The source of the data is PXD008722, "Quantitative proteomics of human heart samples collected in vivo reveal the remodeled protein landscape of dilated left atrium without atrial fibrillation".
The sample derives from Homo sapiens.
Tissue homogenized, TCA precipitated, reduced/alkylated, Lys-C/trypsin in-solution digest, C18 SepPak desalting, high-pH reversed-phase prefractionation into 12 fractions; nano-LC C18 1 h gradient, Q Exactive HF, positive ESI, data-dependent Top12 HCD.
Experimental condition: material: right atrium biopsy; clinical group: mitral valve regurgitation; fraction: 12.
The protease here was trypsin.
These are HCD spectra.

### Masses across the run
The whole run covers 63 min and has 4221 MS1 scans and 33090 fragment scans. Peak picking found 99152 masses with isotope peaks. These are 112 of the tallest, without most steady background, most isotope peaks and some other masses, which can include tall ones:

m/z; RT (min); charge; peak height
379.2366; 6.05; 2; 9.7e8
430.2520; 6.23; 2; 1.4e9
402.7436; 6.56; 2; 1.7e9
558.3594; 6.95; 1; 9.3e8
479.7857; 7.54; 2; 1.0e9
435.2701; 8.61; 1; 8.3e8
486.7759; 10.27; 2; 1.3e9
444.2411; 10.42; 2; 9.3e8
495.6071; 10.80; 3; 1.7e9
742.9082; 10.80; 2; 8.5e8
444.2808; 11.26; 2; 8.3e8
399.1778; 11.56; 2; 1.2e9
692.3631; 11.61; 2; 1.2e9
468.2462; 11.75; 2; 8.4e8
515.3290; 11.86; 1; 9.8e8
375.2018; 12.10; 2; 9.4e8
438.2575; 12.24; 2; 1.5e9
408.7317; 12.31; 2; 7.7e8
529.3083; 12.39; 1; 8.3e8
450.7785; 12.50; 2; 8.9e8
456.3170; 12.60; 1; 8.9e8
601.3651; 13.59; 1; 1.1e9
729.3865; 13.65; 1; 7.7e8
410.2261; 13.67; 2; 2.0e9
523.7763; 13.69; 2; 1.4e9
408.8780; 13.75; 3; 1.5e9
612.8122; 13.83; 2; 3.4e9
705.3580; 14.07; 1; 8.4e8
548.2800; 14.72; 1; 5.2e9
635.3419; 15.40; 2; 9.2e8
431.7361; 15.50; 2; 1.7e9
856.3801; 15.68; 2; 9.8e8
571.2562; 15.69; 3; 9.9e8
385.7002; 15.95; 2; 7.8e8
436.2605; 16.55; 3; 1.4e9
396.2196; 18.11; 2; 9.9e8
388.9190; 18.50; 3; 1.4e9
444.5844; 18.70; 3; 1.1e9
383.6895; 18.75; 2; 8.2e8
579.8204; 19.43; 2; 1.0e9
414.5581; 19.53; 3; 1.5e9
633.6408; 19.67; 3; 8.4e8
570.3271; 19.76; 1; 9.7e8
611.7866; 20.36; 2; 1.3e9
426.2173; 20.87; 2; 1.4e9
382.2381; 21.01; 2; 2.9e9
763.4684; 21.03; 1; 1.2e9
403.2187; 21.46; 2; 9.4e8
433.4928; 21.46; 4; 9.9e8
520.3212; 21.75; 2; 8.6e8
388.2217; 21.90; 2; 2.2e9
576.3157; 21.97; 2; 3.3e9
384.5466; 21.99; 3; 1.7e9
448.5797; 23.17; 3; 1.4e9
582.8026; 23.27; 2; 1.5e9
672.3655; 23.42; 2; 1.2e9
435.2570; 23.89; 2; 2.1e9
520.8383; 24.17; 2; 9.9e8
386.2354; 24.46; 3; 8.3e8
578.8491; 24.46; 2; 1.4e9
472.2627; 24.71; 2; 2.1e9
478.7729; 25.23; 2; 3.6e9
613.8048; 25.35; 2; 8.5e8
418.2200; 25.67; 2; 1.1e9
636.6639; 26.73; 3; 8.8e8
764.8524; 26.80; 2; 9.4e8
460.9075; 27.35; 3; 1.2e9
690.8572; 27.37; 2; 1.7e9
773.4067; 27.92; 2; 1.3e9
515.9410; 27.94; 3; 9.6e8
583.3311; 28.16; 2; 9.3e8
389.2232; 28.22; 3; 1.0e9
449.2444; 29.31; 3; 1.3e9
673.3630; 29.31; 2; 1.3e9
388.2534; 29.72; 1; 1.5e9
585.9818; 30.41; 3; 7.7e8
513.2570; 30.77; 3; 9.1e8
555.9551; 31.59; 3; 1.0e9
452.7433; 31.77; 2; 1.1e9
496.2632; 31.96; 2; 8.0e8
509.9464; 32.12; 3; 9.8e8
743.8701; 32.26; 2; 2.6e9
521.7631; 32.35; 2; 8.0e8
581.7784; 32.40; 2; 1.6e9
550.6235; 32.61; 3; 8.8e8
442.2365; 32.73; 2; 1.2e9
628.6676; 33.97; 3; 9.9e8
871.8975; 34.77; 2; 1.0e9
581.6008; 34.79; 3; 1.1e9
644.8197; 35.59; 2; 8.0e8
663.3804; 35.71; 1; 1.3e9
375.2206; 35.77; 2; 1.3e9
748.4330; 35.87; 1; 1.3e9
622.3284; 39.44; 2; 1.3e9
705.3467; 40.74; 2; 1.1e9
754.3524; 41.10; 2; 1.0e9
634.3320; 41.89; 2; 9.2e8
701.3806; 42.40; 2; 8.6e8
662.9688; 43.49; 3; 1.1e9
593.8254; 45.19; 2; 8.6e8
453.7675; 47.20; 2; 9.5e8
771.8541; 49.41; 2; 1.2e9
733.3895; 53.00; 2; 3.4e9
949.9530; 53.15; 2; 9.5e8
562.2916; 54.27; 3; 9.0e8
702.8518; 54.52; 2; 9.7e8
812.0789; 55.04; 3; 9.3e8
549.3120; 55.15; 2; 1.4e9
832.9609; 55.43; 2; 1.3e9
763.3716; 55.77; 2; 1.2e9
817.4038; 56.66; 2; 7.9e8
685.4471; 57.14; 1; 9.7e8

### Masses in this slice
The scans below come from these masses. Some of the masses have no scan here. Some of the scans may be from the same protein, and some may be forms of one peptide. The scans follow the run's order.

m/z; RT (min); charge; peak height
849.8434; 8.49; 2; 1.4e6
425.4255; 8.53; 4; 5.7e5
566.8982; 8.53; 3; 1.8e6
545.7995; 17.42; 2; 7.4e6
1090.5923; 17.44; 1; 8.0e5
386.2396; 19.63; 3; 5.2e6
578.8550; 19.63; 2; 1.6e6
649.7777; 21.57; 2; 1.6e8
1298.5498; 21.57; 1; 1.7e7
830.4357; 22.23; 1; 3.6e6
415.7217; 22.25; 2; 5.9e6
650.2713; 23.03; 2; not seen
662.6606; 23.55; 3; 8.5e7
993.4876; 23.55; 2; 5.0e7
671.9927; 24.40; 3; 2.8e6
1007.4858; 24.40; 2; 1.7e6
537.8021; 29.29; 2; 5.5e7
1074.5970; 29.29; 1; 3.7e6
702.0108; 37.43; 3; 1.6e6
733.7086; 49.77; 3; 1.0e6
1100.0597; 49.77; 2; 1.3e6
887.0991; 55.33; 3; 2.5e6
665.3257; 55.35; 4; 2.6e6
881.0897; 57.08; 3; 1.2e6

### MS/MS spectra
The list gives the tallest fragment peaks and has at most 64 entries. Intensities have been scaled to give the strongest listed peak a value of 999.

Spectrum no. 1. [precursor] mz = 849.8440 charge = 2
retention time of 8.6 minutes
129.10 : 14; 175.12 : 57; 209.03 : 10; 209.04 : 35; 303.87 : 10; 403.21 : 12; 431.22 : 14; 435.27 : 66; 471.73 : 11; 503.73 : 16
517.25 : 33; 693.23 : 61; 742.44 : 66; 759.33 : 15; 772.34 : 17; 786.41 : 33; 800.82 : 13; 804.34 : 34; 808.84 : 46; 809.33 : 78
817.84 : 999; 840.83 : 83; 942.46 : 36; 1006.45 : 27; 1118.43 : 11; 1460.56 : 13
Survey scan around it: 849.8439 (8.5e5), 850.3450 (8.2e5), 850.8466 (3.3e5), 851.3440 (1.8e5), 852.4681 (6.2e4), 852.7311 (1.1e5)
Possible identities:
1. KC[Carbamidomethyl]C[Carbamidomethyl]EDGM[Oxidation]RENPMR (strong)
Source protein: Complement C3 (C3, P01024)
Peak assignments:
129.10 : 14 = ?; 175.12 : 57 = y1; 209.03 : 10 = ?; 209.04 : 35 = ?; 303.87 : 10 = ?; 403.21 : 12 = y3; 431.22 : 14 = ?; 435.27 : 66 = ?; 471.73 : 11 = y8-CH4SO++; 503.73 : 16 = y8++
517.25 : 33 = y4; 693.23 : 61 = b5; 742.44 : 66 = ?; 759.33 : 15 = ?; 772.34 : 17 = ?; 786.41 : 33 = ?; 800.82 : 13 = ?; 804.34 : 34 = ?; 808.84 : 46 = ?; 809.33 : 78 = ?
817.84 : 999 = p-CH4SO++; 840.83 : 83 = p-H2O++; 942.46 : 36 = y8-CH4SO; 1006.45 : 27 = y8; 1118.43 : 11 = b9-CH4SO; 1460.56 : 13 = b12-CH4SO

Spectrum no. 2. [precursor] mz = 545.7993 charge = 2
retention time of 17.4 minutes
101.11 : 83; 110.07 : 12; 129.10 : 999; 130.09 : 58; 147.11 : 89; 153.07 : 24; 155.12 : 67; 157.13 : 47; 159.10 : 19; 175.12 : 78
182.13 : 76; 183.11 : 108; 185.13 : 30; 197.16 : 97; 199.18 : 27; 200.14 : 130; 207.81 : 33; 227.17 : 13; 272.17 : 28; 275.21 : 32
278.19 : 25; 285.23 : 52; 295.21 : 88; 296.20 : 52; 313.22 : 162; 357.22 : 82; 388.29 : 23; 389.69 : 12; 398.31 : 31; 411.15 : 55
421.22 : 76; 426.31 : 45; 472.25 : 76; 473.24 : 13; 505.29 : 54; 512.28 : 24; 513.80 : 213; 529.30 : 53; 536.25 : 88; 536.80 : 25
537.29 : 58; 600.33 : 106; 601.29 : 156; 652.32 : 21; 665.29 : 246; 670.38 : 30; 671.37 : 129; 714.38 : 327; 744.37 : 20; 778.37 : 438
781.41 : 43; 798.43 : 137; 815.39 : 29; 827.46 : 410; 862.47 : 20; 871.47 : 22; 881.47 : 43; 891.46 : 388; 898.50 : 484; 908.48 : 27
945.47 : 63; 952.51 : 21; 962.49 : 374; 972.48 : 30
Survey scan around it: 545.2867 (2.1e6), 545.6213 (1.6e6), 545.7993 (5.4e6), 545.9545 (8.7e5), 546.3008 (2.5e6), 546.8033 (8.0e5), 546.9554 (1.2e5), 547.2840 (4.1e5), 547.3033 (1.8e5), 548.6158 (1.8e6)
Possible identities:
1. KAILEDM[Oxidation]VR (very strong)
Source protein: Long-chain-fatty-acid--CoA ligase 1 (ACSL1, P33121) (or a close relative)
Peak assignments:
101.11 : 83 = a1; 110.07 : 12 = ?; 129.10 : 999 = ?; 130.09 : 58 = ?; 147.11 : 89 = ?; 153.07 : 24 = ?; 155.12 : 67 = ?; 157.13 : 47 = ?; 159.10 : 19 = ?; 175.12 : 78 = y1
182.13 : 76 = b2-H2O; 183.11 : 108 = b2-NH3; 185.13 : 30 = ?; 197.16 : 97 = ?; 199.18 : 27 = ?; 200.14 : 130 = b2; 207.81 : 33 = ?; 227.17 : 13 = ?; 272.17 : 28 = ?; 275.21 : 32 = ?
278.19 : 25 = ?; 285.23 : 52 = a3; 295.21 : 88 = b3-H2O; 296.20 : 52 = b3-NH3; 313.22 : 162 = b3; 357.22 : 82 = y3-CH4SO; 388.29 : 23 = ?; 389.69 : 12 = y6++; 398.31 : 31 = a4; 411.15 : 55 = ?
421.22 : 76 = y3; 426.31 : 45 = b4; 472.25 : 76 = y4-CH4SO; 473.24 : 13 = y8-NH3++; 505.29 : 54 = ?; 512.28 : 24 = ?; 513.80 : 213 = p-CH4SO++; 529.30 : 53 = ?; 536.25 : 88 = y4; 536.80 : 25 = p-H2O++
537.29 : 58 = p-NH3++; 600.33 : 106 = ?; 601.29 : 156 = y5-CH4SO; 652.32 : 21 = ?; 665.29 : 246 = y5; 670.38 : 30 = b6; 671.37 : 129 = ?; 714.38 : 327 = y6-CH4SO; 744.37 : 20 = ?; 778.37 : 438 = y6
781.41 : 43 = ?; 798.43 : 137 = ?; 815.39 : 29 = ?; 827.46 : 410 = y7-CH4SO; 862.47 : 20 = ?; 871.47 : 22 = ?; 881.47 : 43 = ?; 891.46 : 388 = y7; 898.50 : 484 = y8-CH4SO; 908.48 : 27 = ?
945.47 : 63 = y8-NH3; 952.51 : 21 = ?; 962.49 : 374 = y8; 972.48 : 30 = ?

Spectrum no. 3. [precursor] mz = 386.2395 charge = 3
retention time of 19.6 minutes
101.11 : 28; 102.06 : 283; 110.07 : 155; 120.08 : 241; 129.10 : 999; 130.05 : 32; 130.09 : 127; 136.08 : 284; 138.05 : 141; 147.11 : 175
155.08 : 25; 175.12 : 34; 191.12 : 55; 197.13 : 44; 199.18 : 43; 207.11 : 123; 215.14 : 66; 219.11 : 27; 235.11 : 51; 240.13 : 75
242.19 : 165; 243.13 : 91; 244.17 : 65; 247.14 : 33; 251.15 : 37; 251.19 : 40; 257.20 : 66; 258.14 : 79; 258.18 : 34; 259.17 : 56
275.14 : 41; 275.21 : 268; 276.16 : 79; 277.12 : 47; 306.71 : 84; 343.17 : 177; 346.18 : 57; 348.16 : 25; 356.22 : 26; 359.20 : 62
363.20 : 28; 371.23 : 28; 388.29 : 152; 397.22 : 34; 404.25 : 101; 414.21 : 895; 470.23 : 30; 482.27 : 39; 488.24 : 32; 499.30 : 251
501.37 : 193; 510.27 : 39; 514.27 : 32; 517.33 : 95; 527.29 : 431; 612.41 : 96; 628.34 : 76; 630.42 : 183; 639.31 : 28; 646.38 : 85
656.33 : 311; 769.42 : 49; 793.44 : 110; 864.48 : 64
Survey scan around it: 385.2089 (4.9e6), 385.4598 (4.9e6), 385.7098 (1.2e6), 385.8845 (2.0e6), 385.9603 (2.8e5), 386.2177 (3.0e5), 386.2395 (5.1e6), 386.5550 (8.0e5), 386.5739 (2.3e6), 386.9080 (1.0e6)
Possible identities:
1. RQ[Deamidated]GALELIKK (very strong)
Source protein: Complement C3 (C3, P01024)
Peak assignments:
101.11 : 28 = immonium K; 102.06 : 283 = immonium E; 110.07 : 155 = ?; 120.08 : 241 = ?; 129.10 : 999 = y1-H2O; 130.05 : 32 = ?; 130.09 : 127 = y1-NH3; 136.08 : 284 = ?; 138.05 : 141 = ?; 147.11 : 175 = y1
155.08 : 25 = ?; 175.12 : 34 = ?; 191.12 : 55 = ?; 197.13 : 44 = ?; 199.18 : 43 = ?; 207.11 : 123 = ?; 215.14 : 66 = int. LE-CO; 219.11 : 27 = ?; 235.11 : 51 = ?; 240.13 : 75 = ?
242.19 : 165 = int. IK; 243.13 : 91 = int. LE; 244.17 : 65 = ?; 247.14 : 33 = ?; 251.15 : 37 = ?; 251.19 : 40 = y4++; 257.20 : 66 = y2-H2O; 258.14 : 79 = ?; 258.18 : 34 = y2-NH3; 259.17 : 56 = ?
275.14 : 41 = ?; 275.21 : 268 = y2; 276.16 : 79 = ?; 277.12 : 47 = ?; 306.71 : 84 = y5-H2O++; 343.17 : 177 = b3; 346.18 : 57 = ?; 348.16 : 25 = ?; 356.22 : 26 = int. LEL; 359.20 : 62 = ?
363.20 : 28 = ?; 371.23 : 28 = ?; 388.29 : 152 = y3; 397.22 : 34 = ?; 404.25 : 101 = ?; 414.21 : 895 = b4; 470.23 : 30 = ?; 482.27 : 39 = ?; 488.24 : 32 = ?; 499.30 : 251 = a5
501.37 : 193 = y4; 510.27 : 39 = b5-NH3; 514.27 : 32 = ?; 517.33 : 95 = ?; 527.29 : 431 = b5; 612.41 : 96 = y5-H2O; 628.34 : 76 = a6; 630.42 : 183 = y5; 639.31 : 28 = b6-NH3; 646.38 : 85 = ?
656.33 : 311 = b6; 769.42 : 49 = b7; 793.44 : 110 = ?; 864.48 : 64 = ?

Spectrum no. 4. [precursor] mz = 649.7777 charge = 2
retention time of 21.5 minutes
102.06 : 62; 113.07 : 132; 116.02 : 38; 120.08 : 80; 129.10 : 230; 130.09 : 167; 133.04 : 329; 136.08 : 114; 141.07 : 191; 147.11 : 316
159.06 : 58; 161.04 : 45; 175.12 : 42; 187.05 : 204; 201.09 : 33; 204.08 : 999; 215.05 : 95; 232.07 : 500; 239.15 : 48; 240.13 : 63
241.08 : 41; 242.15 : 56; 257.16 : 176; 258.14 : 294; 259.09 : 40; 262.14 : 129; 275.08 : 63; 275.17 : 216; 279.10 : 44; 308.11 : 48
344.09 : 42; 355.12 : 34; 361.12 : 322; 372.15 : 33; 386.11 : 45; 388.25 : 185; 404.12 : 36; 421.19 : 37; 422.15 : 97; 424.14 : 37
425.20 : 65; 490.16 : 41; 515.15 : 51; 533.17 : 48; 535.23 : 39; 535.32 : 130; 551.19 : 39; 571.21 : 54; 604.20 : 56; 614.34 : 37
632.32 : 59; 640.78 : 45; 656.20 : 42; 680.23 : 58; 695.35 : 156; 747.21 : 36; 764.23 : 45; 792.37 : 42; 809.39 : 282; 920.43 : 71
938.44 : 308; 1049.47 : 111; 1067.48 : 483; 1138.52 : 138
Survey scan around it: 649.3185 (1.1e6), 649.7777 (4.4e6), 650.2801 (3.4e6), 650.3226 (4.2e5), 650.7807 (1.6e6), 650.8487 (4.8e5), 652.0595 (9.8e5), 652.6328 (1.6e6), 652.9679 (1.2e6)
Possible identities:
1. C[Carbamidomethyl]AEENC[Carbamidomethyl]FIQK (very strong)
Source protein: Complement C3 (C3, P01024)
Peak assignments:
102.06 : 62 = immonium E; 113.07 : 132 = ?; 116.02 : 38 = ?; 120.08 : 80 = immonium F; 129.10 : 230 = y1-H2O; 130.09 : 167 = y1-NH3; 133.04 : 329 = a1; 136.08 : 114 = ?; 141.07 : 191 = ?; 147.11 : 316 = y1
159.06 : 58 = ?; 161.04 : 45 = ?; 175.12 : 42 = ?; 187.05 : 204 = ?; 201.09 : 33 = int. AE; 204.08 : 999 = a2; 215.05 : 95 = ?; 232.07 : 500 = b2; 239.15 : 48 = ?; 240.13 : 63 = ?
241.08 : 41 = int. EE-H2O; 242.15 : 56 = int. IQ; 257.16 : 176 = y2-H2O; 258.14 : 294 = y2-NH3; 259.09 : 40 = int. EE; 262.14 : 129 = ?; 275.08 : 63 = int. NC[Carbamidomethyl]; 275.17 : 216 = y2; 279.10 : 44 = ?; 308.11 : 48 = int. C[Carbamidomethyl]F
344.09 : 42 = ?; 355.12 : 34 = ?; 361.12 : 322 = b3; 372.15 : 33 = ?; 386.11 : 45 = int. ENC[Carbamidomethyl]-H2O; 388.25 : 185 = y3; 404.12 : 36 = int. ENC[Carbamidomethyl]; 421.19 : 37 = int. C[Carbamidomethyl]FI; 422.15 : 97 = int. NC[Carbamidomethyl]F; 424.14 : 37 = ?
425.20 : 65 = ?; 490.16 : 41 = b4; 515.15 : 51 = ?; 533.17 : 48 = ?; 535.23 : 39 = int. NC[Carbamidomethyl]FI; 535.32 : 130 = y4; 551.19 : 39 = int. ENC[Carbamidomethyl]F; 571.21 : 54 = ?; 604.20 : 56 = b5; 614.34 : 37 = ?
632.32 : 59 = ?; 640.78 : 45 = p-H2O++; 656.20 : 42 = ?; 680.23 : 58 = ?; 695.35 : 156 = y5; 747.21 : 36 = b6-NH3; 764.23 : 45 = b6; 792.37 : 42 = y6-NH3; 809.39 : 282 = y6; 920.43 : 71 = y7-H2O
938.44 : 308 = y7; 1049.47 : 111 = y8-H2O; 1067.48 : 483 = y8; 1138.52 : 138 = y9

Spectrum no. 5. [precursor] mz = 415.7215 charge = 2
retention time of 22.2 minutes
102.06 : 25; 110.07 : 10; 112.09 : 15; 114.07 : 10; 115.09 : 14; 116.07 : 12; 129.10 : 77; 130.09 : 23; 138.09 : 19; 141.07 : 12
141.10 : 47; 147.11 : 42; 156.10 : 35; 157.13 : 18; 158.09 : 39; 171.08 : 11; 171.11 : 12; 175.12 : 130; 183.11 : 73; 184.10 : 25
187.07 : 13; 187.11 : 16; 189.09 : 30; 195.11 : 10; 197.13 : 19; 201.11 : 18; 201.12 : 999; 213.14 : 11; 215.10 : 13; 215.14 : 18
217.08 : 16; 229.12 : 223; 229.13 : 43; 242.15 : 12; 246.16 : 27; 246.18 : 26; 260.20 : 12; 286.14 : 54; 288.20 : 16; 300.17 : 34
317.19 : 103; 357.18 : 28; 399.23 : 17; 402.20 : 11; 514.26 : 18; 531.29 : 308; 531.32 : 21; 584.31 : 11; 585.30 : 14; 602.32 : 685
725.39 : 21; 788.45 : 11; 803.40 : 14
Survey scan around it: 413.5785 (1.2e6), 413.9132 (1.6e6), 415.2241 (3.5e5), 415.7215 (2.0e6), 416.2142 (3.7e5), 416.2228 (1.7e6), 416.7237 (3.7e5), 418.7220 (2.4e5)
Possible identities:
1. DLADVAAR (very strong)
Source protein: Methylthioribose-1-phosphate isomerase (MRI1, Q9BV20)
Peak assignments:
102.06 : 25 = ?; 110.07 : 10 = ?; 112.09 : 15 = immonium R-NH3; 114.07 : 10 = ?; 115.09 : 14 = ?; 116.07 : 12 = ?; 129.10 : 77 = ?; 130.09 : 23 = ?; 138.09 : 19 = ?; 141.07 : 12 = ?
141.10 : 47 = ?; 147.11 : 42 = ?; 156.10 : 35 = ?; 157.13 : 18 = ?; 158.09 : 39 = y1-NH3; 171.08 : 11 = ?; 171.11 : 12 = int. VA; 175.12 : 130 = y1; 183.11 : 73 = ?; 184.10 : 25 = ?
187.07 : 13 = int. AD; 187.11 : 16 = int. DV-CO; 189.09 : 30 = ?; 195.11 : 10 = ?; 197.13 : 19 = ?; 201.11 : 18 = ?; 201.12 : 999 = a2; 213.14 : 11 = ?; 215.10 : 13 = int. DV; 215.14 : 18 = ?
217.08 : 16 = ?; 229.12 : 223 = b2; 229.13 : 43 = y2-NH3; 242.15 : 12 = int. VAA; 246.16 : 27 = y2; 246.18 : 26 = ?; 260.20 : 12 = ?; 286.14 : 54 = int. ADV; 288.20 : 16 = ?; 300.17 : 34 = y3-NH3
317.19 : 103 = y3; 357.18 : 28 = int. ADVA; 399.23 : 17 = y4-NH3; 402.20 : 11 = ?; 514.26 : 18 = ?; 531.29 : 308 = y5; 531.32 : 21 = ?; 584.31 : 11 = y6-H2O; 585.30 : 14 = ?; 602.32 : 685 = y6
725.39 : 21 = ?; 788.45 : 11 = ?; 803.40 : 14 = ?

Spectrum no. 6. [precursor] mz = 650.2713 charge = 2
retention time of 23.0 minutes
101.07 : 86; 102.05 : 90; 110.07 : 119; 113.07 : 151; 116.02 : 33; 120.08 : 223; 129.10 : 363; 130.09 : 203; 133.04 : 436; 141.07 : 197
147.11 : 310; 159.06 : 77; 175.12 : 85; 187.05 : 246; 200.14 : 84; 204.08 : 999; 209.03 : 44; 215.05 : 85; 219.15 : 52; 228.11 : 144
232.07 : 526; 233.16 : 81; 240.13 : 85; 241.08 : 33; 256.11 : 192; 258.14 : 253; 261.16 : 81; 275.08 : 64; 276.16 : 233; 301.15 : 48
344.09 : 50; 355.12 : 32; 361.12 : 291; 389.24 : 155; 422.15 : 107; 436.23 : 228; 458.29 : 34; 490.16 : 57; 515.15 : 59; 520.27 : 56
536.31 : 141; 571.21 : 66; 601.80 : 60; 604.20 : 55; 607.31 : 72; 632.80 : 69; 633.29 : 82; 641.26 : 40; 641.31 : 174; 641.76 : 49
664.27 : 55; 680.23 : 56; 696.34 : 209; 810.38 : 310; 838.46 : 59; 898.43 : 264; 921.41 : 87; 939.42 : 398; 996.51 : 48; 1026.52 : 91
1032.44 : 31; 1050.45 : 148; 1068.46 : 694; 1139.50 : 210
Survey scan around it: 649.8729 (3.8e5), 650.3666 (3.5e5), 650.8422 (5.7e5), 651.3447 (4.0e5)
Against scan 4, the neutral mass is about 0.99 Da heavier. The peaks in common include scan 4's b2, b3, b4, b5 and y1. Moved by the same mass: that scan's y2 to 276.16, y3 to 389.24, y4 to 536.31, y5 to 696.34, y6 to 810.38.
Possible identities:
1. C[Carbamidomethyl]AEENC[Carbamidomethyl]FIQ[Deamidated]K (very strong)
Source protein: Complement C3 (C3, P01024)
Peak assignments:
101.07 : 86 = ?; 102.05 : 90 = immonium E; 110.07 : 119 = ?; 113.07 : 151 = ?; 116.02 : 33 = ?; 120.08 : 223 = immonium F; 129.10 : 363 = y1-H2O; 130.09 : 203 = y1-NH3; 133.04 : 436 = a1; 141.07 : 197 = ?
147.11 : 310 = y1; 159.06 : 77 = ?; 175.12 : 85 = ?; 187.05 : 246 = ?; 200.14 : 84 = ?; 204.08 : 999 = a2; 209.03 : 44 = ?; 215.05 : 85 = ?; 219.15 : 52 = ?; 228.11 : 144 = ?
232.07 : 526 = b2; 233.16 : 81 = int. FI-CO; 240.13 : 85 = ?; 241.08 : 33 = ?; 256.11 : 192 = ?; 258.14 : 253 = y2-H2O; 261.16 : 81 = int. FI; 275.08 : 64 = int. NC[Carbamidomethyl]; 276.16 : 233 = y2; 301.15 : 48 = ?
344.09 : 50 = ?; 355.12 : 32 = ?; 361.12 : 291 = b3; 389.24 : 155 = y3; 422.15 : 107 = int. NC[Carbamidomethyl]F; 436.23 : 228 = ?; 458.29 : 34 = ?; 490.16 : 57 = b4; 515.15 : 59 = ?; 520.27 : 56 = ?
536.31 : 141 = y4; 571.21 : 66 = ?; 601.80 : 60 = ?; 604.20 : 55 = b5; 607.31 : 72 = ?; 632.80 : 69 = ?; 633.29 : 82 = ?; 641.26 : 40 = p-H2O++; 641.31 : 174 = ?; 641.76 : 49 = p-NH3++
664.27 : 55 = ?; 680.23 : 56 = ?; 696.34 : 209 = y5; 810.38 : 310 = y6; 838.46 : 59 = ?; 898.43 : 264 = ?; 921.41 : 87 = y7-H2O; 939.42 : 398 = y7; 996.51 : 48 = ?; 1026.52 : 91 = ?
1032.44 : 31 = ?; 1050.45 : 148 = y8-H2O; 1068.46 : 694 = y8; 1139.50 : 210 = y9

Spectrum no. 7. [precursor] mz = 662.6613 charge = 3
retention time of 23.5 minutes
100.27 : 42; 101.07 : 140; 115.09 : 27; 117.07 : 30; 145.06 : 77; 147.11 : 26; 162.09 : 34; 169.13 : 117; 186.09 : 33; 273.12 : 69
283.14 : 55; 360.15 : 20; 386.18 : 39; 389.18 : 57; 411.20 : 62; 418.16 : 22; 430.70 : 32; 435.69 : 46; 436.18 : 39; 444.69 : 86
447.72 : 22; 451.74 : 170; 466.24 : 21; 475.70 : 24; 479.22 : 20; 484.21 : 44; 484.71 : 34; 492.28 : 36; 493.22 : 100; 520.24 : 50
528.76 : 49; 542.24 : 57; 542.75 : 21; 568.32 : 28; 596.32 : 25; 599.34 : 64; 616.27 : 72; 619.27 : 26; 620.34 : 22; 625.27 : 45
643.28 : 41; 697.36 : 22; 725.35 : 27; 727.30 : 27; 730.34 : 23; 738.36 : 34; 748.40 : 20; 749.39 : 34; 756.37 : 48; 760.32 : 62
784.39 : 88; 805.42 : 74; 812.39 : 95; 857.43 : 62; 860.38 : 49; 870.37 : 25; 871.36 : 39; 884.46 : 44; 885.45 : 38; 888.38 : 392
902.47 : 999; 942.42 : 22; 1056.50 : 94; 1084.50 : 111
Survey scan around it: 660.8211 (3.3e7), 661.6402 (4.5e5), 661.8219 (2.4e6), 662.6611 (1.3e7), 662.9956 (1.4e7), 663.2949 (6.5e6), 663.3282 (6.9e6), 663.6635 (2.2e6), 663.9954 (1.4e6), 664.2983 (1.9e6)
Possible identities:
1. SGQSEDRQPVPGQQMTLK (very strong)
Source protein: Complement C3 (C3, P01024)
Peak assignments:
100.27 : 42 = ?; 101.07 : 140 = immonium Q; 115.09 : 27 = ?; 117.07 : 30 = a2; 145.06 : 77 = b2; 147.11 : 26 = y1; 162.09 : 34 = ?; 169.13 : 117 = ?; 186.09 : 33 = int. GQ; 273.12 : 69 = b3
283.14 : 55 = int. PGQ; 360.15 : 20 = b4; 386.18 : 39 = ?; 389.18 : 57 = ?; 411.20 : 62 = int. PGQQ; 418.16 : 22 = ?; 430.70 : 32 = ?; 435.69 : 46 = b8-H2O++; 436.18 : 39 = b8-NH3++; 444.69 : 86 = b8++
447.72 : 22 = ?; 451.74 : 170 = y8++; 466.24 : 21 = ?; 475.70 : 24 = ?; 479.22 : 20 = ?; 484.21 : 44 = b9-H2O++; 484.71 : 34 = b9-NH3++; 492.28 : 36 = y4; 493.22 : 100 = b9++; 520.24 : 50 = ?
528.76 : 49 = ?; 542.24 : 57 = int. PGQQM; 542.75 : 21 = b10++; 568.32 : 28 = ?; 596.32 : 25 = ?; 599.34 : 64 = ?; 616.27 : 72 = ?; 619.27 : 26 = ?; 620.34 : 22 = y5; 625.27 : 45 = ?
643.28 : 41 = int. PGQQMT; 697.36 : 22 = ?; 725.35 : 27 = ?; 727.30 : 27 = ?; 730.34 : 23 = ?; 738.36 : 34 = ?; 748.40 : 20 = y6; 749.39 : 34 = y13++; 756.37 : 48 = ?; 760.32 : 62 = b7
784.39 : 88 = ?; 805.42 : 74 = y7; 812.39 : 95 = ?; 857.43 : 62 = y15++; 860.38 : 49 = a8; 870.37 : 25 = b8-H2O; 871.36 : 39 = b8-NH3; 884.46 : 44 = y8-H2O; 885.45 : 38 = y8-NH3; 888.38 : 392 = b8
902.47 : 999 = y8; 942.42 : 22 = ?; 1056.50 : 94 = a10; 1084.50 : 111 = b10

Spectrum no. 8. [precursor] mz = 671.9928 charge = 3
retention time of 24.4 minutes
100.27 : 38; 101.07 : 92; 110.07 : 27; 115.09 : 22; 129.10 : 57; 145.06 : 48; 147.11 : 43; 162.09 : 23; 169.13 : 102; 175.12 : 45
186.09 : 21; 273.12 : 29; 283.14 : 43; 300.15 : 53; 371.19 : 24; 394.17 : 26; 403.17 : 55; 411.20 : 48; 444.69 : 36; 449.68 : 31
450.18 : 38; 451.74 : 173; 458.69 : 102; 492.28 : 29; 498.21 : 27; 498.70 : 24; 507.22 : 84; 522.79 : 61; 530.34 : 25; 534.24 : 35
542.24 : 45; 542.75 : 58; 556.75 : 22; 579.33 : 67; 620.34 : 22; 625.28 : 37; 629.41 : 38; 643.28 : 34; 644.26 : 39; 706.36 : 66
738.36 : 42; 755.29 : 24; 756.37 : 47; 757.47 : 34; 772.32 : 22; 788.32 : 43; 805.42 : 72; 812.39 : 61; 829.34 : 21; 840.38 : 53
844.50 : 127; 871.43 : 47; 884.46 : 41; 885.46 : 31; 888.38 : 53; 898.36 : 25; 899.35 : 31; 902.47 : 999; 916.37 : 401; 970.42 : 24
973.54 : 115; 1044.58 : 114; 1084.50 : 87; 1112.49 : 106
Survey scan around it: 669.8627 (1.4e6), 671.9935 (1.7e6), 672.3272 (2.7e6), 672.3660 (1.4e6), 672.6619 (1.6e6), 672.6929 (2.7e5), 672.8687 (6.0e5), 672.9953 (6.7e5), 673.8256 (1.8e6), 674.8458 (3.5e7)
Against scan 7, the neutral mass is about 27.99 Da heavier. Shared peaks include that scan's b2, b3, y1, y4, y5, y7, y8 and y8++. Moved by the same mass, divided by the ion's charge: that scan's b7 to 788.32, b8 to 916.37, b8++ to 458.69, b9++ to 507.22, b10 to 1112.49.
Possible identities:
1. SGQS[Formyl]EDRQPVPGQQMTLK (strong)
Source protein: Complement C3 (C3, P01024)
Peak assignments:
100.27 : 38 = ?; 101.07 : 92 = immonium Q; 110.07 : 27 = ?; 115.09 : 22 = ?; 129.10 : 57 = y1-H2O; 145.06 : 48 = b2; 147.11 : 43 = y1; 162.09 : 23 = ?; 169.13 : 102 = ?; 175.12 : 45 = ?
186.09 : 21 = int. GQ; 273.12 : 29 = b3; 283.14 : 43 = int. PGQ; 300.15 : 53 = ?; 371.19 : 24 = ?; 394.17 : 26 = ?; 403.17 : 55 = ?; 411.20 : 48 = int. PGQQ; 444.69 : 36 = ?; 449.68 : 31 = b8-H2O++
450.18 : 38 = b8-NH3++; 451.74 : 173 = y8++; 458.69 : 102 = b8++; 492.28 : 29 = y4; 498.21 : 27 = b9-H2O++; 498.70 : 24 = b9-NH3++; 507.22 : 84 = b9++; 522.79 : 61 = ?; 530.34 : 25 = ?; 534.24 : 35 = ?
542.24 : 45 = int. PGQQM; 542.75 : 58 = ?; 556.75 : 22 = b10++; 579.33 : 67 = ?; 620.34 : 22 = y5; 625.28 : 37 = b12-NH3++; 629.41 : 38 = ?; 643.28 : 34 = int. PGQQMT; 644.26 : 39 = ?; 706.36 : 66 = ?
738.36 : 42 = ?; 755.29 : 24 = ?; 756.37 : 47 = ?; 757.47 : 34 = ?; 772.32 : 22 = ?; 788.32 : 43 = b7; 805.42 : 72 = y7; 812.39 : 61 = ?; 829.34 : 21 = ?; 840.38 : 53 = ?
844.50 : 127 = ?; 871.43 : 47 = y15++; 884.46 : 41 = y8-H2O; 885.46 : 31 = y8-NH3; 888.38 : 53 = a8; 898.36 : 25 = b8-H2O; 899.35 : 31 = b8-NH3; 902.47 : 999 = y8; 916.37 : 401 = b8; 970.42 : 24 = ?
973.54 : 115 = ?; 1044.58 : 114 = ?; 1084.50 : 87 = a10; 1112.49 : 106 = b10

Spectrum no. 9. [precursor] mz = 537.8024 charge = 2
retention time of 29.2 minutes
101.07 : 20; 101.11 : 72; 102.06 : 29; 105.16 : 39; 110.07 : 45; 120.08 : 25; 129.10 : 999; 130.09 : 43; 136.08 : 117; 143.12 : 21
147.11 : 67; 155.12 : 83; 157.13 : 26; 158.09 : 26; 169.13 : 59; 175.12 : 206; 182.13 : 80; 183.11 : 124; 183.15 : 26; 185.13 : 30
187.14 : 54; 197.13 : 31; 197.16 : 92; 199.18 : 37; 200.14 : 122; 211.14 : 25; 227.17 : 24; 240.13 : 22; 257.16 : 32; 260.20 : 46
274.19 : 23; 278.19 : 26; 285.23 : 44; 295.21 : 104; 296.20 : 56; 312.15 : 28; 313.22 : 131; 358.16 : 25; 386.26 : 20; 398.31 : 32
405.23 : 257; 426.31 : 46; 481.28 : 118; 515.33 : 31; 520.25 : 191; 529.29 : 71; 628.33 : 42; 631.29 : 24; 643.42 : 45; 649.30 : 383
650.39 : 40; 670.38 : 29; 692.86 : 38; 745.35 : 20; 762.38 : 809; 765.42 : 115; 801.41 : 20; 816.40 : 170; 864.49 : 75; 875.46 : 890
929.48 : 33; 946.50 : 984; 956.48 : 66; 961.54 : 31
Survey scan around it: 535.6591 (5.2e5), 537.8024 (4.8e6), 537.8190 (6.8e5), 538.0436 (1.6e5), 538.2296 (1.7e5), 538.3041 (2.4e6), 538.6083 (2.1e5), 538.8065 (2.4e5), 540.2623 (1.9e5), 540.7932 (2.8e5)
Against scan 2, this peptide measures about 15.99 Da lighter. Shared peaks include that scan's b2, b3, b4, b6 and y1. Moved by the same mass: scan 2's y3 to 405.23, y4 to 520.25, y5 to 649.30, y6 to 762.38, y7 to 875.46.
Possible identities:
1. KAILEDMVR (very strong)
Source protein: Long-chain-fatty-acid--CoA ligase 1 (ACSL1, P33121) (or a close relative)
Peak assignments:
101.07 : 20 = ?; 101.11 : 72 = a1; 102.06 : 29 = immonium E; 105.16 : 39 = ?; 110.07 : 45 = ?; 120.08 : 25 = ?; 129.10 : 999 = ?; 130.09 : 43 = ?; 136.08 : 117 = ?; 143.12 : 21 = ?
147.11 : 67 = ?; 155.12 : 83 = ?; 157.13 : 26 = int. AI-CO; 158.09 : 26 = y1-NH3; 169.13 : 59 = ?; 175.12 : 206 = y1; 182.13 : 80 = b2-H2O; 183.11 : 124 = b2-NH3; 183.15 : 26 = ?; 185.13 : 30 = int. AI
187.14 : 54 = ?; 197.13 : 31 = ?; 197.16 : 92 = ?; 199.18 : 37 = int. IL-CO; 200.14 : 122 = b2; 211.14 : 25 = ?; 227.17 : 24 = int. IL; 240.13 : 22 = ?; 257.16 : 32 = y2-NH3; 260.20 : 46 = ?
274.19 : 23 = y2; 278.19 : 26 = ?; 285.23 : 44 = a3; 295.21 : 104 = b3-H2O; 296.20 : 56 = b3-NH3; 312.15 : 28 = ?; 313.22 : 131 = b3; 358.16 : 25 = int. LED; 386.26 : 20 = ?; 398.31 : 32 = a4
405.23 : 257 = y3; 426.31 : 46 = b4; 481.28 : 118 = ?; 515.33 : 31 = ?; 520.25 : 191 = y4; 529.29 : 71 = p-NH3++; 628.33 : 42 = ?; 631.29 : 24 = y5-H2O; 643.42 : 45 = ?; 649.30 : 383 = y5
650.39 : 40 = ?; 670.38 : 29 = b6; 692.86 : 38 = ?; 745.35 : 20 = y6-NH3; 762.38 : 809 = y6; 765.42 : 115 = ?; 801.41 : 20 = b7; 816.40 : 170 = ?; 864.49 : 75 = ?; 875.46 : 890 = y7
929.48 : 33 = y8-NH3; 946.50 : 984 = y8; 956.48 : 66 = ?; 961.54 : 31 = ?

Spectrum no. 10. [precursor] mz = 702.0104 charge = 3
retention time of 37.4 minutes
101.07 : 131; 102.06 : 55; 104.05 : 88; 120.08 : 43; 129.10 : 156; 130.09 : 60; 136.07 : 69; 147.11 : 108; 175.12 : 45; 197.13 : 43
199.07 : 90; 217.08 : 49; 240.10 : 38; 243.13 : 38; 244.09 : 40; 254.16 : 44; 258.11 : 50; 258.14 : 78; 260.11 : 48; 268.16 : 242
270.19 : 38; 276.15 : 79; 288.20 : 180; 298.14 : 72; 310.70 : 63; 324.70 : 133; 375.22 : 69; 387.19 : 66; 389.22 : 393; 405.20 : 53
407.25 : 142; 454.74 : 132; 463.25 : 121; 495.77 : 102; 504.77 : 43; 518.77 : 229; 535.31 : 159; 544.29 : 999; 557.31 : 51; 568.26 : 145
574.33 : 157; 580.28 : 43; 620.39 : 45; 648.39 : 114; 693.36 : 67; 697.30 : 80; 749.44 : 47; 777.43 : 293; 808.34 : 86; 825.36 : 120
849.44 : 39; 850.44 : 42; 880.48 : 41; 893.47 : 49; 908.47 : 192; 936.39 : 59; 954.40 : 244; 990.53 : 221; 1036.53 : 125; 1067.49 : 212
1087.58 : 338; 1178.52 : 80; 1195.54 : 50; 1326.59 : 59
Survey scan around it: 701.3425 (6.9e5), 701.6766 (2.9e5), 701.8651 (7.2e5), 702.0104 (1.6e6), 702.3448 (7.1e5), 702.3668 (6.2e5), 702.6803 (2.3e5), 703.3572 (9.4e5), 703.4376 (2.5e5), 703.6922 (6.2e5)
Possible identities:
1. RLHQLEMQLEQEYEEK at M+1 (very strong)
Source protein: Unconventional myosin-XVIIIb (MYO18B, Q8IUG5)
Peak assignments:
101.07 : 131 = immonium Q; 102.06 : 55 = immonium E; 104.05 : 88 = immonium M; 120.08 : 43 = ?; 129.10 : 156 = y1-H2O; 130.09 : 60 = y1-NH3; 136.07 : 69 = immonium Y; 147.11 : 108 = y1; 175.12 : 45 = ?; 197.13 : 43 = ?
199.07 : 90 = ?; 217.08 : 49 = ?; 240.10 : 38 = int. EQ-H2O; 243.13 : 38 = int. LE; 244.09 : 40 = ?; 254.16 : 44 = ?; 258.11 : 50 = int. EQ; 258.14 : 78 = y2-H2O; 260.11 : 48 = int. MQ; 268.16 : 242 = b4++
270.19 : 38 = b2; 276.15 : 79 = y2; 288.20 : 180 = ?; 298.14 : 72 = ?; 310.70 : 63 = ?; 324.70 : 133 = b5++; 375.22 : 69 = ?; 387.19 : 66 = y3-H2O; 389.22 : 393 = b6++; 405.20 : 53 = y3
407.25 : 142 = b3; 454.74 : 132 = b7++; 463.25 : 121 = ?; 495.77 : 102 = ?; 504.77 : 43 = ?; 518.77 : 229 = b8++; 535.31 : 159 = b4; 544.29 : 999 = ?; 557.31 : 51 = ?; 568.26 : 145 = y4
574.33 : 157 = ?; 580.28 : 43 = ?; 620.39 : 45 = a5; 648.39 : 114 = b5; 693.36 : 67 = ?; 697.30 : 80 = y5; 749.44 : 47 = a6; 777.43 : 293 = b6; 808.34 : 86 = y6-NH3; 825.36 : 120 = y6
849.44 : 39 = ?; 850.44 : 42 = ?; 880.48 : 41 = a7; 893.47 : 49 = ?; 908.47 : 192 = b7; 936.39 : 59 = y7-H2O; 954.40 : 244 = y7; 990.53 : 221 = ?; 1036.53 : 125 = b8; 1067.49 : 212 = y8
1087.58 : 338 = ?; 1178.52 : 80 = y9-NH3; 1195.54 : 50 = y9; 1326.59 : 59 = y10

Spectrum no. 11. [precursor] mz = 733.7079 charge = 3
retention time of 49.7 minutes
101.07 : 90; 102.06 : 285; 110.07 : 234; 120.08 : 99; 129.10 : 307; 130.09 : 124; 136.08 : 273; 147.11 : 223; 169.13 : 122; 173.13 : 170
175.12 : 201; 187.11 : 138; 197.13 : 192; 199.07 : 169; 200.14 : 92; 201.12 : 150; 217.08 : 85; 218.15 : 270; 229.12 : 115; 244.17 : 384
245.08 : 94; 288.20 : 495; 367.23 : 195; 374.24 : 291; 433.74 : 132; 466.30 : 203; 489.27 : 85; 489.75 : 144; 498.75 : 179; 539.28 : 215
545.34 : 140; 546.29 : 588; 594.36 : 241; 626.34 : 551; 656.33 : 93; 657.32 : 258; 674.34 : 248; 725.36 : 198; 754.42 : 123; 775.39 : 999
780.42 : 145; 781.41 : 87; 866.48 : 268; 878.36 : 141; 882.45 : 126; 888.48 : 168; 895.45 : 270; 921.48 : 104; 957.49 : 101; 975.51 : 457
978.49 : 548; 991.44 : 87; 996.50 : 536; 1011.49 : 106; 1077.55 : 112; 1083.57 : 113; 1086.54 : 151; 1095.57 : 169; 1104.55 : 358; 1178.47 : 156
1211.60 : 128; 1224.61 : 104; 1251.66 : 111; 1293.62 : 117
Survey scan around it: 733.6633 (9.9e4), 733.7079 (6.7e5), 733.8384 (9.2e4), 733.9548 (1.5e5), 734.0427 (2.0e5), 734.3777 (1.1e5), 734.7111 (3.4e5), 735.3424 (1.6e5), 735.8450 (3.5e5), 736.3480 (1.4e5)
Possible identities:
1. VPVAVQGEDTVQ[Deamidated]SLTQGDGVAK (strong)
2. PVVAVQGEDTVQ[Deamidated]SLTQGDGVAK (very weak)
Two adjacent residues could be the other way round.
Source protein: Complement C3 (C3, P01024)
Peak assignments, taking the likeliest candidate:
101.07 : 90 = immonium Q; 102.06 : 285 = immonium E; 110.07 : 234 = ?; 120.08 : 99 = ?; 129.10 : 307 = y1-H2O; 130.09 : 124 = y1-NH3; 136.08 : 273 = ?; 147.11 : 223 = y1; 169.13 : 122 = a2; 173.13 : 170 = ?
175.12 : 201 = ?; 187.11 : 138 = ?; 197.13 : 192 = b2; 199.07 : 169 = int. DT-H2O; 200.14 : 92 = y2-H2O; 201.12 : 150 = y2-NH3; 217.08 : 85 = int. DT; 218.15 : 270 = y2; 229.12 : 115 = int. VQ[Deamidated]; 244.17 : 384 = ?
245.08 : 94 = int. ED; 288.20 : 495 = ?; 367.23 : 195 = b4; 374.24 : 291 = y4; 433.74 : 132 = ?; 466.30 : 203 = b5; 489.27 : 85 = y5; 489.75 : 144 = ?; 498.75 : 179 = ?; 539.28 : 215 = ?
545.34 : 140 = ?; 546.29 : 588 = y6; 594.36 : 241 = b6; 626.34 : 551 = ?; 656.33 : 93 = y7-H2O; 657.32 : 258 = y7-NH3; 674.34 : 248 = y7; 725.36 : 198 = ?; 754.42 : 123 = ?; 775.39 : 999 = y8
780.42 : 145 = b8; 781.41 : 87 = ?; 866.48 : 268 = ?; 878.36 : 141 = ?; 882.45 : 126 = ?; 888.48 : 168 = y9; 895.45 : 270 = b9; 921.48 : 104 = ?; 957.49 : 101 = y10-H2O; 975.51 : 457 = y10
978.49 : 548 = b10-H2O; 991.44 : 87 = ?; 996.50 : 536 = b10; 1011.49 : 106 = ?; 1077.55 : 112 = b11-H2O; 1083.57 : 113 = ?; 1086.54 : 151 = y11-H2O; 1095.57 : 169 = b11; 1104.55 : 358 = y11; 1178.47 : 156 = ?
1211.60 : 128 = ?; 1224.61 : 104 = b12; 1251.66 : 111 = ?; 1293.62 : 117 = b13-H2O

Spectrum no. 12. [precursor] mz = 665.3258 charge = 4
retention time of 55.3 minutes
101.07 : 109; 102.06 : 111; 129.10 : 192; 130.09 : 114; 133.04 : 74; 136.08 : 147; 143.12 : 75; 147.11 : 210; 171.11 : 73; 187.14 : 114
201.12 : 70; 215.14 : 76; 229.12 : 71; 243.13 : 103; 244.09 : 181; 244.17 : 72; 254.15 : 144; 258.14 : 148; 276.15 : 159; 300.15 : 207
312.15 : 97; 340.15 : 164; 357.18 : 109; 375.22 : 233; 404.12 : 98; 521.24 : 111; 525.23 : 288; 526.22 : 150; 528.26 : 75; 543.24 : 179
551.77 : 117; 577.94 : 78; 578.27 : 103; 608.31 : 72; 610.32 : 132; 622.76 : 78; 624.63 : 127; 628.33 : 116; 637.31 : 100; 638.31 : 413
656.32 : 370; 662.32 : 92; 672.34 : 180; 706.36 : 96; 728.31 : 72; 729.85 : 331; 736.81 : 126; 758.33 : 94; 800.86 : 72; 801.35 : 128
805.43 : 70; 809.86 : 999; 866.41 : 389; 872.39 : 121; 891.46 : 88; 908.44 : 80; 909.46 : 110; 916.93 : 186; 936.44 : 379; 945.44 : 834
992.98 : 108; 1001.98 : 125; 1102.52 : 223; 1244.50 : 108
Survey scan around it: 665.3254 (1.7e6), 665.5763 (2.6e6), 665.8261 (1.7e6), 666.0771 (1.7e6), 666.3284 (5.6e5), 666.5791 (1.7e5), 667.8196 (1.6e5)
Possible identities:
1. QDLEGLIGTLC[Carbamidomethyl]DQIGHRDFDVEK (very strong)
Source protein: Unconventional myosin-XVIIIb (MYO18B, Q8IUG5)
Peak assignments:
101.07 : 109 = a1; 102.06 : 111 = immonium E; 129.10 : 192 = y1-H2O; 130.09 : 114 = y1-NH3; 133.04 : 74 = immonium C(cam); 136.08 : 147 = ?; 143.12 : 75 = int. GL-CO; 147.11 : 210 = y1; 171.11 : 73 = int. GL; 187.14 : 114 = int. TL-CO
201.12 : 70 = int. DL-CO; 215.14 : 76 = int. TL; 229.12 : 71 = int. DL; 243.13 : 103 = int. LE; 244.09 : 181 = b2; 244.17 : 72 = ?; 254.15 : 144 = ?; 258.14 : 148 = y2-H2O; 276.15 : 159 = y2; 300.15 : 207 = int. LEG
312.15 : 97 = ?; 340.15 : 164 = b3-NH3; 357.18 : 109 = b3; 375.22 : 233 = y3; 404.12 : 98 = int. C[Carbamidomethyl]DQ; 521.24 : 111 = ?; 525.23 : 288 = b5-H2O; 526.22 : 150 = b5-NH3; 528.26 : 75 = ?; 543.24 : 179 = b5
551.77 : 117 = y9++; 577.94 : 78 = y14+++; 578.27 : 103 = y14+++ iso1; 608.31 : 72 = y10++; 610.32 : 132 = ?; 622.76 : 78 = ?; 624.63 : 127 = ?; 628.33 : 116 = a6; 637.31 : 100 = y5; 638.31 : 413 = b6-H2O
656.32 : 370 = b6; 662.32 : 92 = ?; 672.34 : 180 = y11++; 706.36 : 96 = ?; 728.31 : 72 = ?; 729.85 : 331 = y12++; 736.81 : 126 = ?; 758.33 : 94 = ?; 800.86 : 72 = y13-H2O++; 801.35 : 128 = y13-NH3++
805.43 : 70 = ?; 809.86 : 999 = y13++; 866.41 : 389 = y14++; 872.39 : 121 = ?; 891.46 : 88 = ?; 908.44 : 80 = y7; 909.46 : 110 = b9-H2O; 916.93 : 186 = y15++; 936.44 : 379 = y16-H2O++; 945.44 : 834 = y16++
992.98 : 108 = y17-H2O++; 1001.98 : 125 = y17++; 1102.52 : 223 = y9; 1244.50 : 108 = ?

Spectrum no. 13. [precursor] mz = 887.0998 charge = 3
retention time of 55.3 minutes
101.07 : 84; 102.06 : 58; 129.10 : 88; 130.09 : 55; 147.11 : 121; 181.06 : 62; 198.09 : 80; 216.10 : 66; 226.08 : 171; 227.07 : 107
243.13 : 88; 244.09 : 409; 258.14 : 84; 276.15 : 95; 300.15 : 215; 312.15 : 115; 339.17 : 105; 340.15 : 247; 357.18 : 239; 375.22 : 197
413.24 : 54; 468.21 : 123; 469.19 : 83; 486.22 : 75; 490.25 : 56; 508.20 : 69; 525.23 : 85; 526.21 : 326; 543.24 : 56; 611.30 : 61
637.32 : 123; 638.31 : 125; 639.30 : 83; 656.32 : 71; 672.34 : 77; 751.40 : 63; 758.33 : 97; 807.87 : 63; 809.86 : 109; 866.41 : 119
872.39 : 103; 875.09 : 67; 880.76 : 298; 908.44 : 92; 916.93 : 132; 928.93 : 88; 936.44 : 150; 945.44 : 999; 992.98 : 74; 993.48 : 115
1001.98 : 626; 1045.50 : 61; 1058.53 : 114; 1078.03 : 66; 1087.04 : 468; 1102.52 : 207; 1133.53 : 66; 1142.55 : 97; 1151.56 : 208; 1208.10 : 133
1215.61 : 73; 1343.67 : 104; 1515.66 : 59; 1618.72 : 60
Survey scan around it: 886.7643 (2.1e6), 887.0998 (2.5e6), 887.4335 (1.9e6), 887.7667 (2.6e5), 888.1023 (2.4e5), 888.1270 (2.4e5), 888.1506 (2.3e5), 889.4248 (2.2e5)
Possible identities:
1. QDLEGLIGTLC[Carbamidomethyl]DQIGHRDFDVEK at M+1 (very strong)
Source protein: Unconventional myosin-XVIIIb (MYO18B, Q8IUG5)
Peak assignments:
101.07 : 84 = a1; 102.06 : 58 = immonium E; 129.10 : 88 = y1-H2O; 130.09 : 55 = y1-NH3; 147.11 : 121 = y1; 181.06 : 62 = ?; 198.09 : 80 = ?; 216.10 : 66 = a2; 226.08 : 171 = b2-H2O; 227.07 : 107 = b2-NH3
243.13 : 88 = int. LE; 244.09 : 409 = b2; 258.14 : 84 = y2-H2O; 276.15 : 95 = y2; 300.15 : 215 = int. LEG; 312.15 : 115 = ?; 339.17 : 105 = b3-H2O; 340.15 : 247 = b3-NH3; 357.18 : 239 = b3; 375.22 : 197 = y3
413.24 : 54 = int. LEGL; 468.21 : 123 = b4-H2O; 469.19 : 83 = b4-NH3; 486.22 : 75 = b4; 490.25 : 56 = y4; 508.20 : 69 = ?; 525.23 : 85 = b5-H2O; 526.21 : 326 = b5-NH3; 543.24 : 56 = b5; 611.30 : 61 = ?
637.32 : 123 = y5; 638.31 : 125 = b6-H2O; 639.30 : 83 = b6-NH3; 656.32 : 71 = b6; 672.34 : 77 = y11++; 751.40 : 63 = b7-H2O; 758.33 : 97 = ?; 807.87 : 63 = ?; 809.86 : 109 = y13++; 866.41 : 119 = y14++
872.39 : 103 = ?; 875.09 : 67 = ?; 880.76 : 298 = p-H2O+++; 908.44 : 92 = y7; 916.93 : 132 = y15++; 928.93 : 88 = ?; 936.44 : 150 = y16-H2O++; 945.44 : 999 = y16++; 992.98 : 74 = y17-H2O++; 993.48 : 115 = y17-NH3++
1001.98 : 626 = y17++; 1045.50 : 61 = y8; 1058.53 : 114 = y18++; 1078.03 : 66 = y19-H2O++; 1087.04 : 468 = y19++; 1102.52 : 207 = y9; 1133.53 : 66 = b20-H2O++; 1142.55 : 97 = ?; 1151.56 : 208 = y20++; 1208.10 : 133 = y21++
1215.61 : 73 = y10; 1343.67 : 104 = y11; 1515.66 : 59 = ?; 1618.72 : 60 = y13

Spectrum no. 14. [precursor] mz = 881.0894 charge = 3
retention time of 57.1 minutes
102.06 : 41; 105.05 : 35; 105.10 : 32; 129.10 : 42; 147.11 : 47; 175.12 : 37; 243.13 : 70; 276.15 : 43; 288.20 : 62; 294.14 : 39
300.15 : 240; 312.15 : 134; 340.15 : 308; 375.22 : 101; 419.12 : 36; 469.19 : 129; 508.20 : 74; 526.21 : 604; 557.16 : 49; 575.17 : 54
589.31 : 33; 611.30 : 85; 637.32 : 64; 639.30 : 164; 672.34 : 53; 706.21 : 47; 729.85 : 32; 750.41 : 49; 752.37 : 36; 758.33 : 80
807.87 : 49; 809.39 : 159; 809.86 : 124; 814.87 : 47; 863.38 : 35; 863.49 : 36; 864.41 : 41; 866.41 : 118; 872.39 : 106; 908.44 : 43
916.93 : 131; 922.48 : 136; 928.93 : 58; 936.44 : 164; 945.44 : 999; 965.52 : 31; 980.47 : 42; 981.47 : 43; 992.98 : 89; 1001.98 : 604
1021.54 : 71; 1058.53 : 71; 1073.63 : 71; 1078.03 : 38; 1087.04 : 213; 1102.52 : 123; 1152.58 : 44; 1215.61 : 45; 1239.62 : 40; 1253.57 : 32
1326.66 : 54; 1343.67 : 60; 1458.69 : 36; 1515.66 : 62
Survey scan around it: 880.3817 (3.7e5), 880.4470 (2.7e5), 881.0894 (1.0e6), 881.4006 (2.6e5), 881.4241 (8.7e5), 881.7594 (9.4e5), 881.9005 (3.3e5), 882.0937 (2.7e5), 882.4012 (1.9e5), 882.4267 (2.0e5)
Relative to scan 12, the neutral mass is about 17.03 Da lighter. Shared peaks include that scan's y9, y11++, y12++, y13++, y14++, y15++, y16++ and y17++. Shifted by that mass: that scan's b3 to 340.15, b5 to 526.21, b6 to 639.30.
Possible identities:
1. [Gln->pyro-Glu]-QDLEGLIGTLC[Carbamidomethyl]DQIGHRDFDVEK (very strong)
Source protein: Unconventional myosin-XVIIIb (MYO18B, Q8IUG5)
Peak assignments:
102.06 : 41 = immonium E; 105.05 : 35 = ?; 105.10 : 32 = ?; 129.10 : 42 = y1-H2O; 147.11 : 47 = y1; 175.12 : 37 = ?; 243.13 : 70 = int. LE; 276.15 : 43 = y2; 288.20 : 62 = ?; 294.14 : 39 = ?
300.15 : 240 = int. LEG; 312.15 : 134 = a3; 340.15 : 308 = b3; 375.22 : 101 = y3; 419.12 : 36 = ?; 469.19 : 129 = b4; 508.20 : 74 = b5-H2O; 526.21 : 604 = b5; 557.16 : 49 = ?; 575.17 : 54 = ?
589.31 : 33 = ?; 611.30 : 85 = a6; 637.32 : 64 = y5; 639.30 : 164 = b6; 672.34 : 53 = y11++; 706.21 : 47 = ?; 729.85 : 32 = y12++; 750.41 : 49 = ?; 752.37 : 36 = b7; 758.33 : 80 = ?
807.87 : 49 = ?; 809.39 : 159 = ?; 809.86 : 124 = y13++; 814.87 : 47 = ?; 863.38 : 35 = ?; 863.49 : 36 = ?; 864.41 : 41 = ?; 866.41 : 118 = y14++; 872.39 : 106 = ?; 908.44 : 43 = y7
916.93 : 131 = y15++; 922.48 : 136 = ?; 928.93 : 58 = ?; 936.44 : 164 = y16-H2O++; 945.44 : 999 = y16++; 965.52 : 31 = ?; 980.47 : 42 = ?; 981.47 : 43 = ?; 992.98 : 89 = y17-H2O++; 1001.98 : 604 = y17++
1021.54 : 71 = ?; 1058.53 : 71 = y18++; 1073.63 : 71 = ?; 1078.03 : 38 = y19-H2O++; 1087.04 : 213 = y19++; 1102.52 : 123 = y9; 1152.58 : 44 = ?; 1215.61 : 45 = y10; 1239.62 : 40 = ?; 1253.57 : 32 = ?
1326.66 : 54 = ?; 1343.67 : 60 = y11; 1458.69 : 36 = y12; 1515.66 : 62 = ?

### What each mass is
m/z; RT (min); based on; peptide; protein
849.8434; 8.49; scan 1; KC[Carbamidomethyl]C[Carbamidomethyl]EDGM[Oxidation]RENPMR; C3
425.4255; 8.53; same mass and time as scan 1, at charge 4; KC[Carbamidomethyl]C[Carbamidomethyl]EDGM[Oxidation]RENPMR; C3
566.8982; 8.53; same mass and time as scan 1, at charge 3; KC[Carbamidomethyl]C[Carbamidomethyl]EDGM[Oxidation]RENPMR; C3
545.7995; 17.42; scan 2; KAILEDM[Oxidation]VR; ACSL1 (or a close relative)
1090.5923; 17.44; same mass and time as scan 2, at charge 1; KAILEDM[Oxidation]VR; ACSL1 (or a close relative)
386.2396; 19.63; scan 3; RQ[Deamidated]GALELIKK; C3
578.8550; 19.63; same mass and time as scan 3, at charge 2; RQ[Deamidated]GALELIKK; C3
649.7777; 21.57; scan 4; C[Carbamidomethyl]AEENC[Carbamidomethyl]FIQK; C3
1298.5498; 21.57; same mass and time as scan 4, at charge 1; C[Carbamidomethyl]AEENC[Carbamidomethyl]FIQK; C3
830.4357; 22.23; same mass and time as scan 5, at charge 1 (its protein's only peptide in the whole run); DLADVAAR; MRI1 (rests on one peptide)
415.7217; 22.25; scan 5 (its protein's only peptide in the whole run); DLADVAAR; MRI1 (rests on one peptide)
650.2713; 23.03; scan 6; C[Carbamidomethyl]AEENC[Carbamidomethyl]FIQ[Deamidated]K; C3
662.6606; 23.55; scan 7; SGQSEDRQPVPGQQMTLK; C3
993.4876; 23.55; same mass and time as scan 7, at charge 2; SGQSEDRQPVPGQQMTLK; C3
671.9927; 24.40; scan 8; SGQS[Formyl]EDRQPVPGQQMTLK; C3
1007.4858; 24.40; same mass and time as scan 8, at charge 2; SGQS[Formyl]EDRQPVPGQQMTLK; C3
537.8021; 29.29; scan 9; KAILEDMVR; ACSL1 (or a close relative)
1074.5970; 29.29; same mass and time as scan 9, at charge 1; KAILEDMVR; ACSL1 (or a close relative)
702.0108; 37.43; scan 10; RLHQLEMQLEQEYEEK at M+1; MYO18B
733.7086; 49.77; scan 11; VPVAVQGEDTVQ[Deamidated]SLTQGDGVAK; C3
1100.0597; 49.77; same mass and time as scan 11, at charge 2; VPVAVQGEDTVQ[Deamidated]SLTQGDGVAK; C3
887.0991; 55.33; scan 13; QDLEGLIGTLC[Carbamidomethyl]DQIGHRDFDVEK at M+1; MYO18B
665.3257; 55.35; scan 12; QDLEGLIGTLC[Carbamidomethyl]DQIGHRDFDVEK; MYO18B
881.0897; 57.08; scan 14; [Gln->pyro-Glu]-QDLEGLIGTLC[Carbamidomethyl]DQIGHRDFDVEK; MYO18B

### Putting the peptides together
- Scans 1, 3, 4, 6, 7, 8 and 11: 5 peptides of Complement C3 (C3, P01024). These scans cover residues 387-408, 567-584, 692-704, 1042-1051 and 1513-1522 of its 1663 residues.
- Scans 10, 12, 13 and 14: 2 peptides of Unconventional myosin-XVIIIb (MYO18B, Q8IUG5). These scans cover residues 1753-1768 and 1776-1798 of its 2567 residues.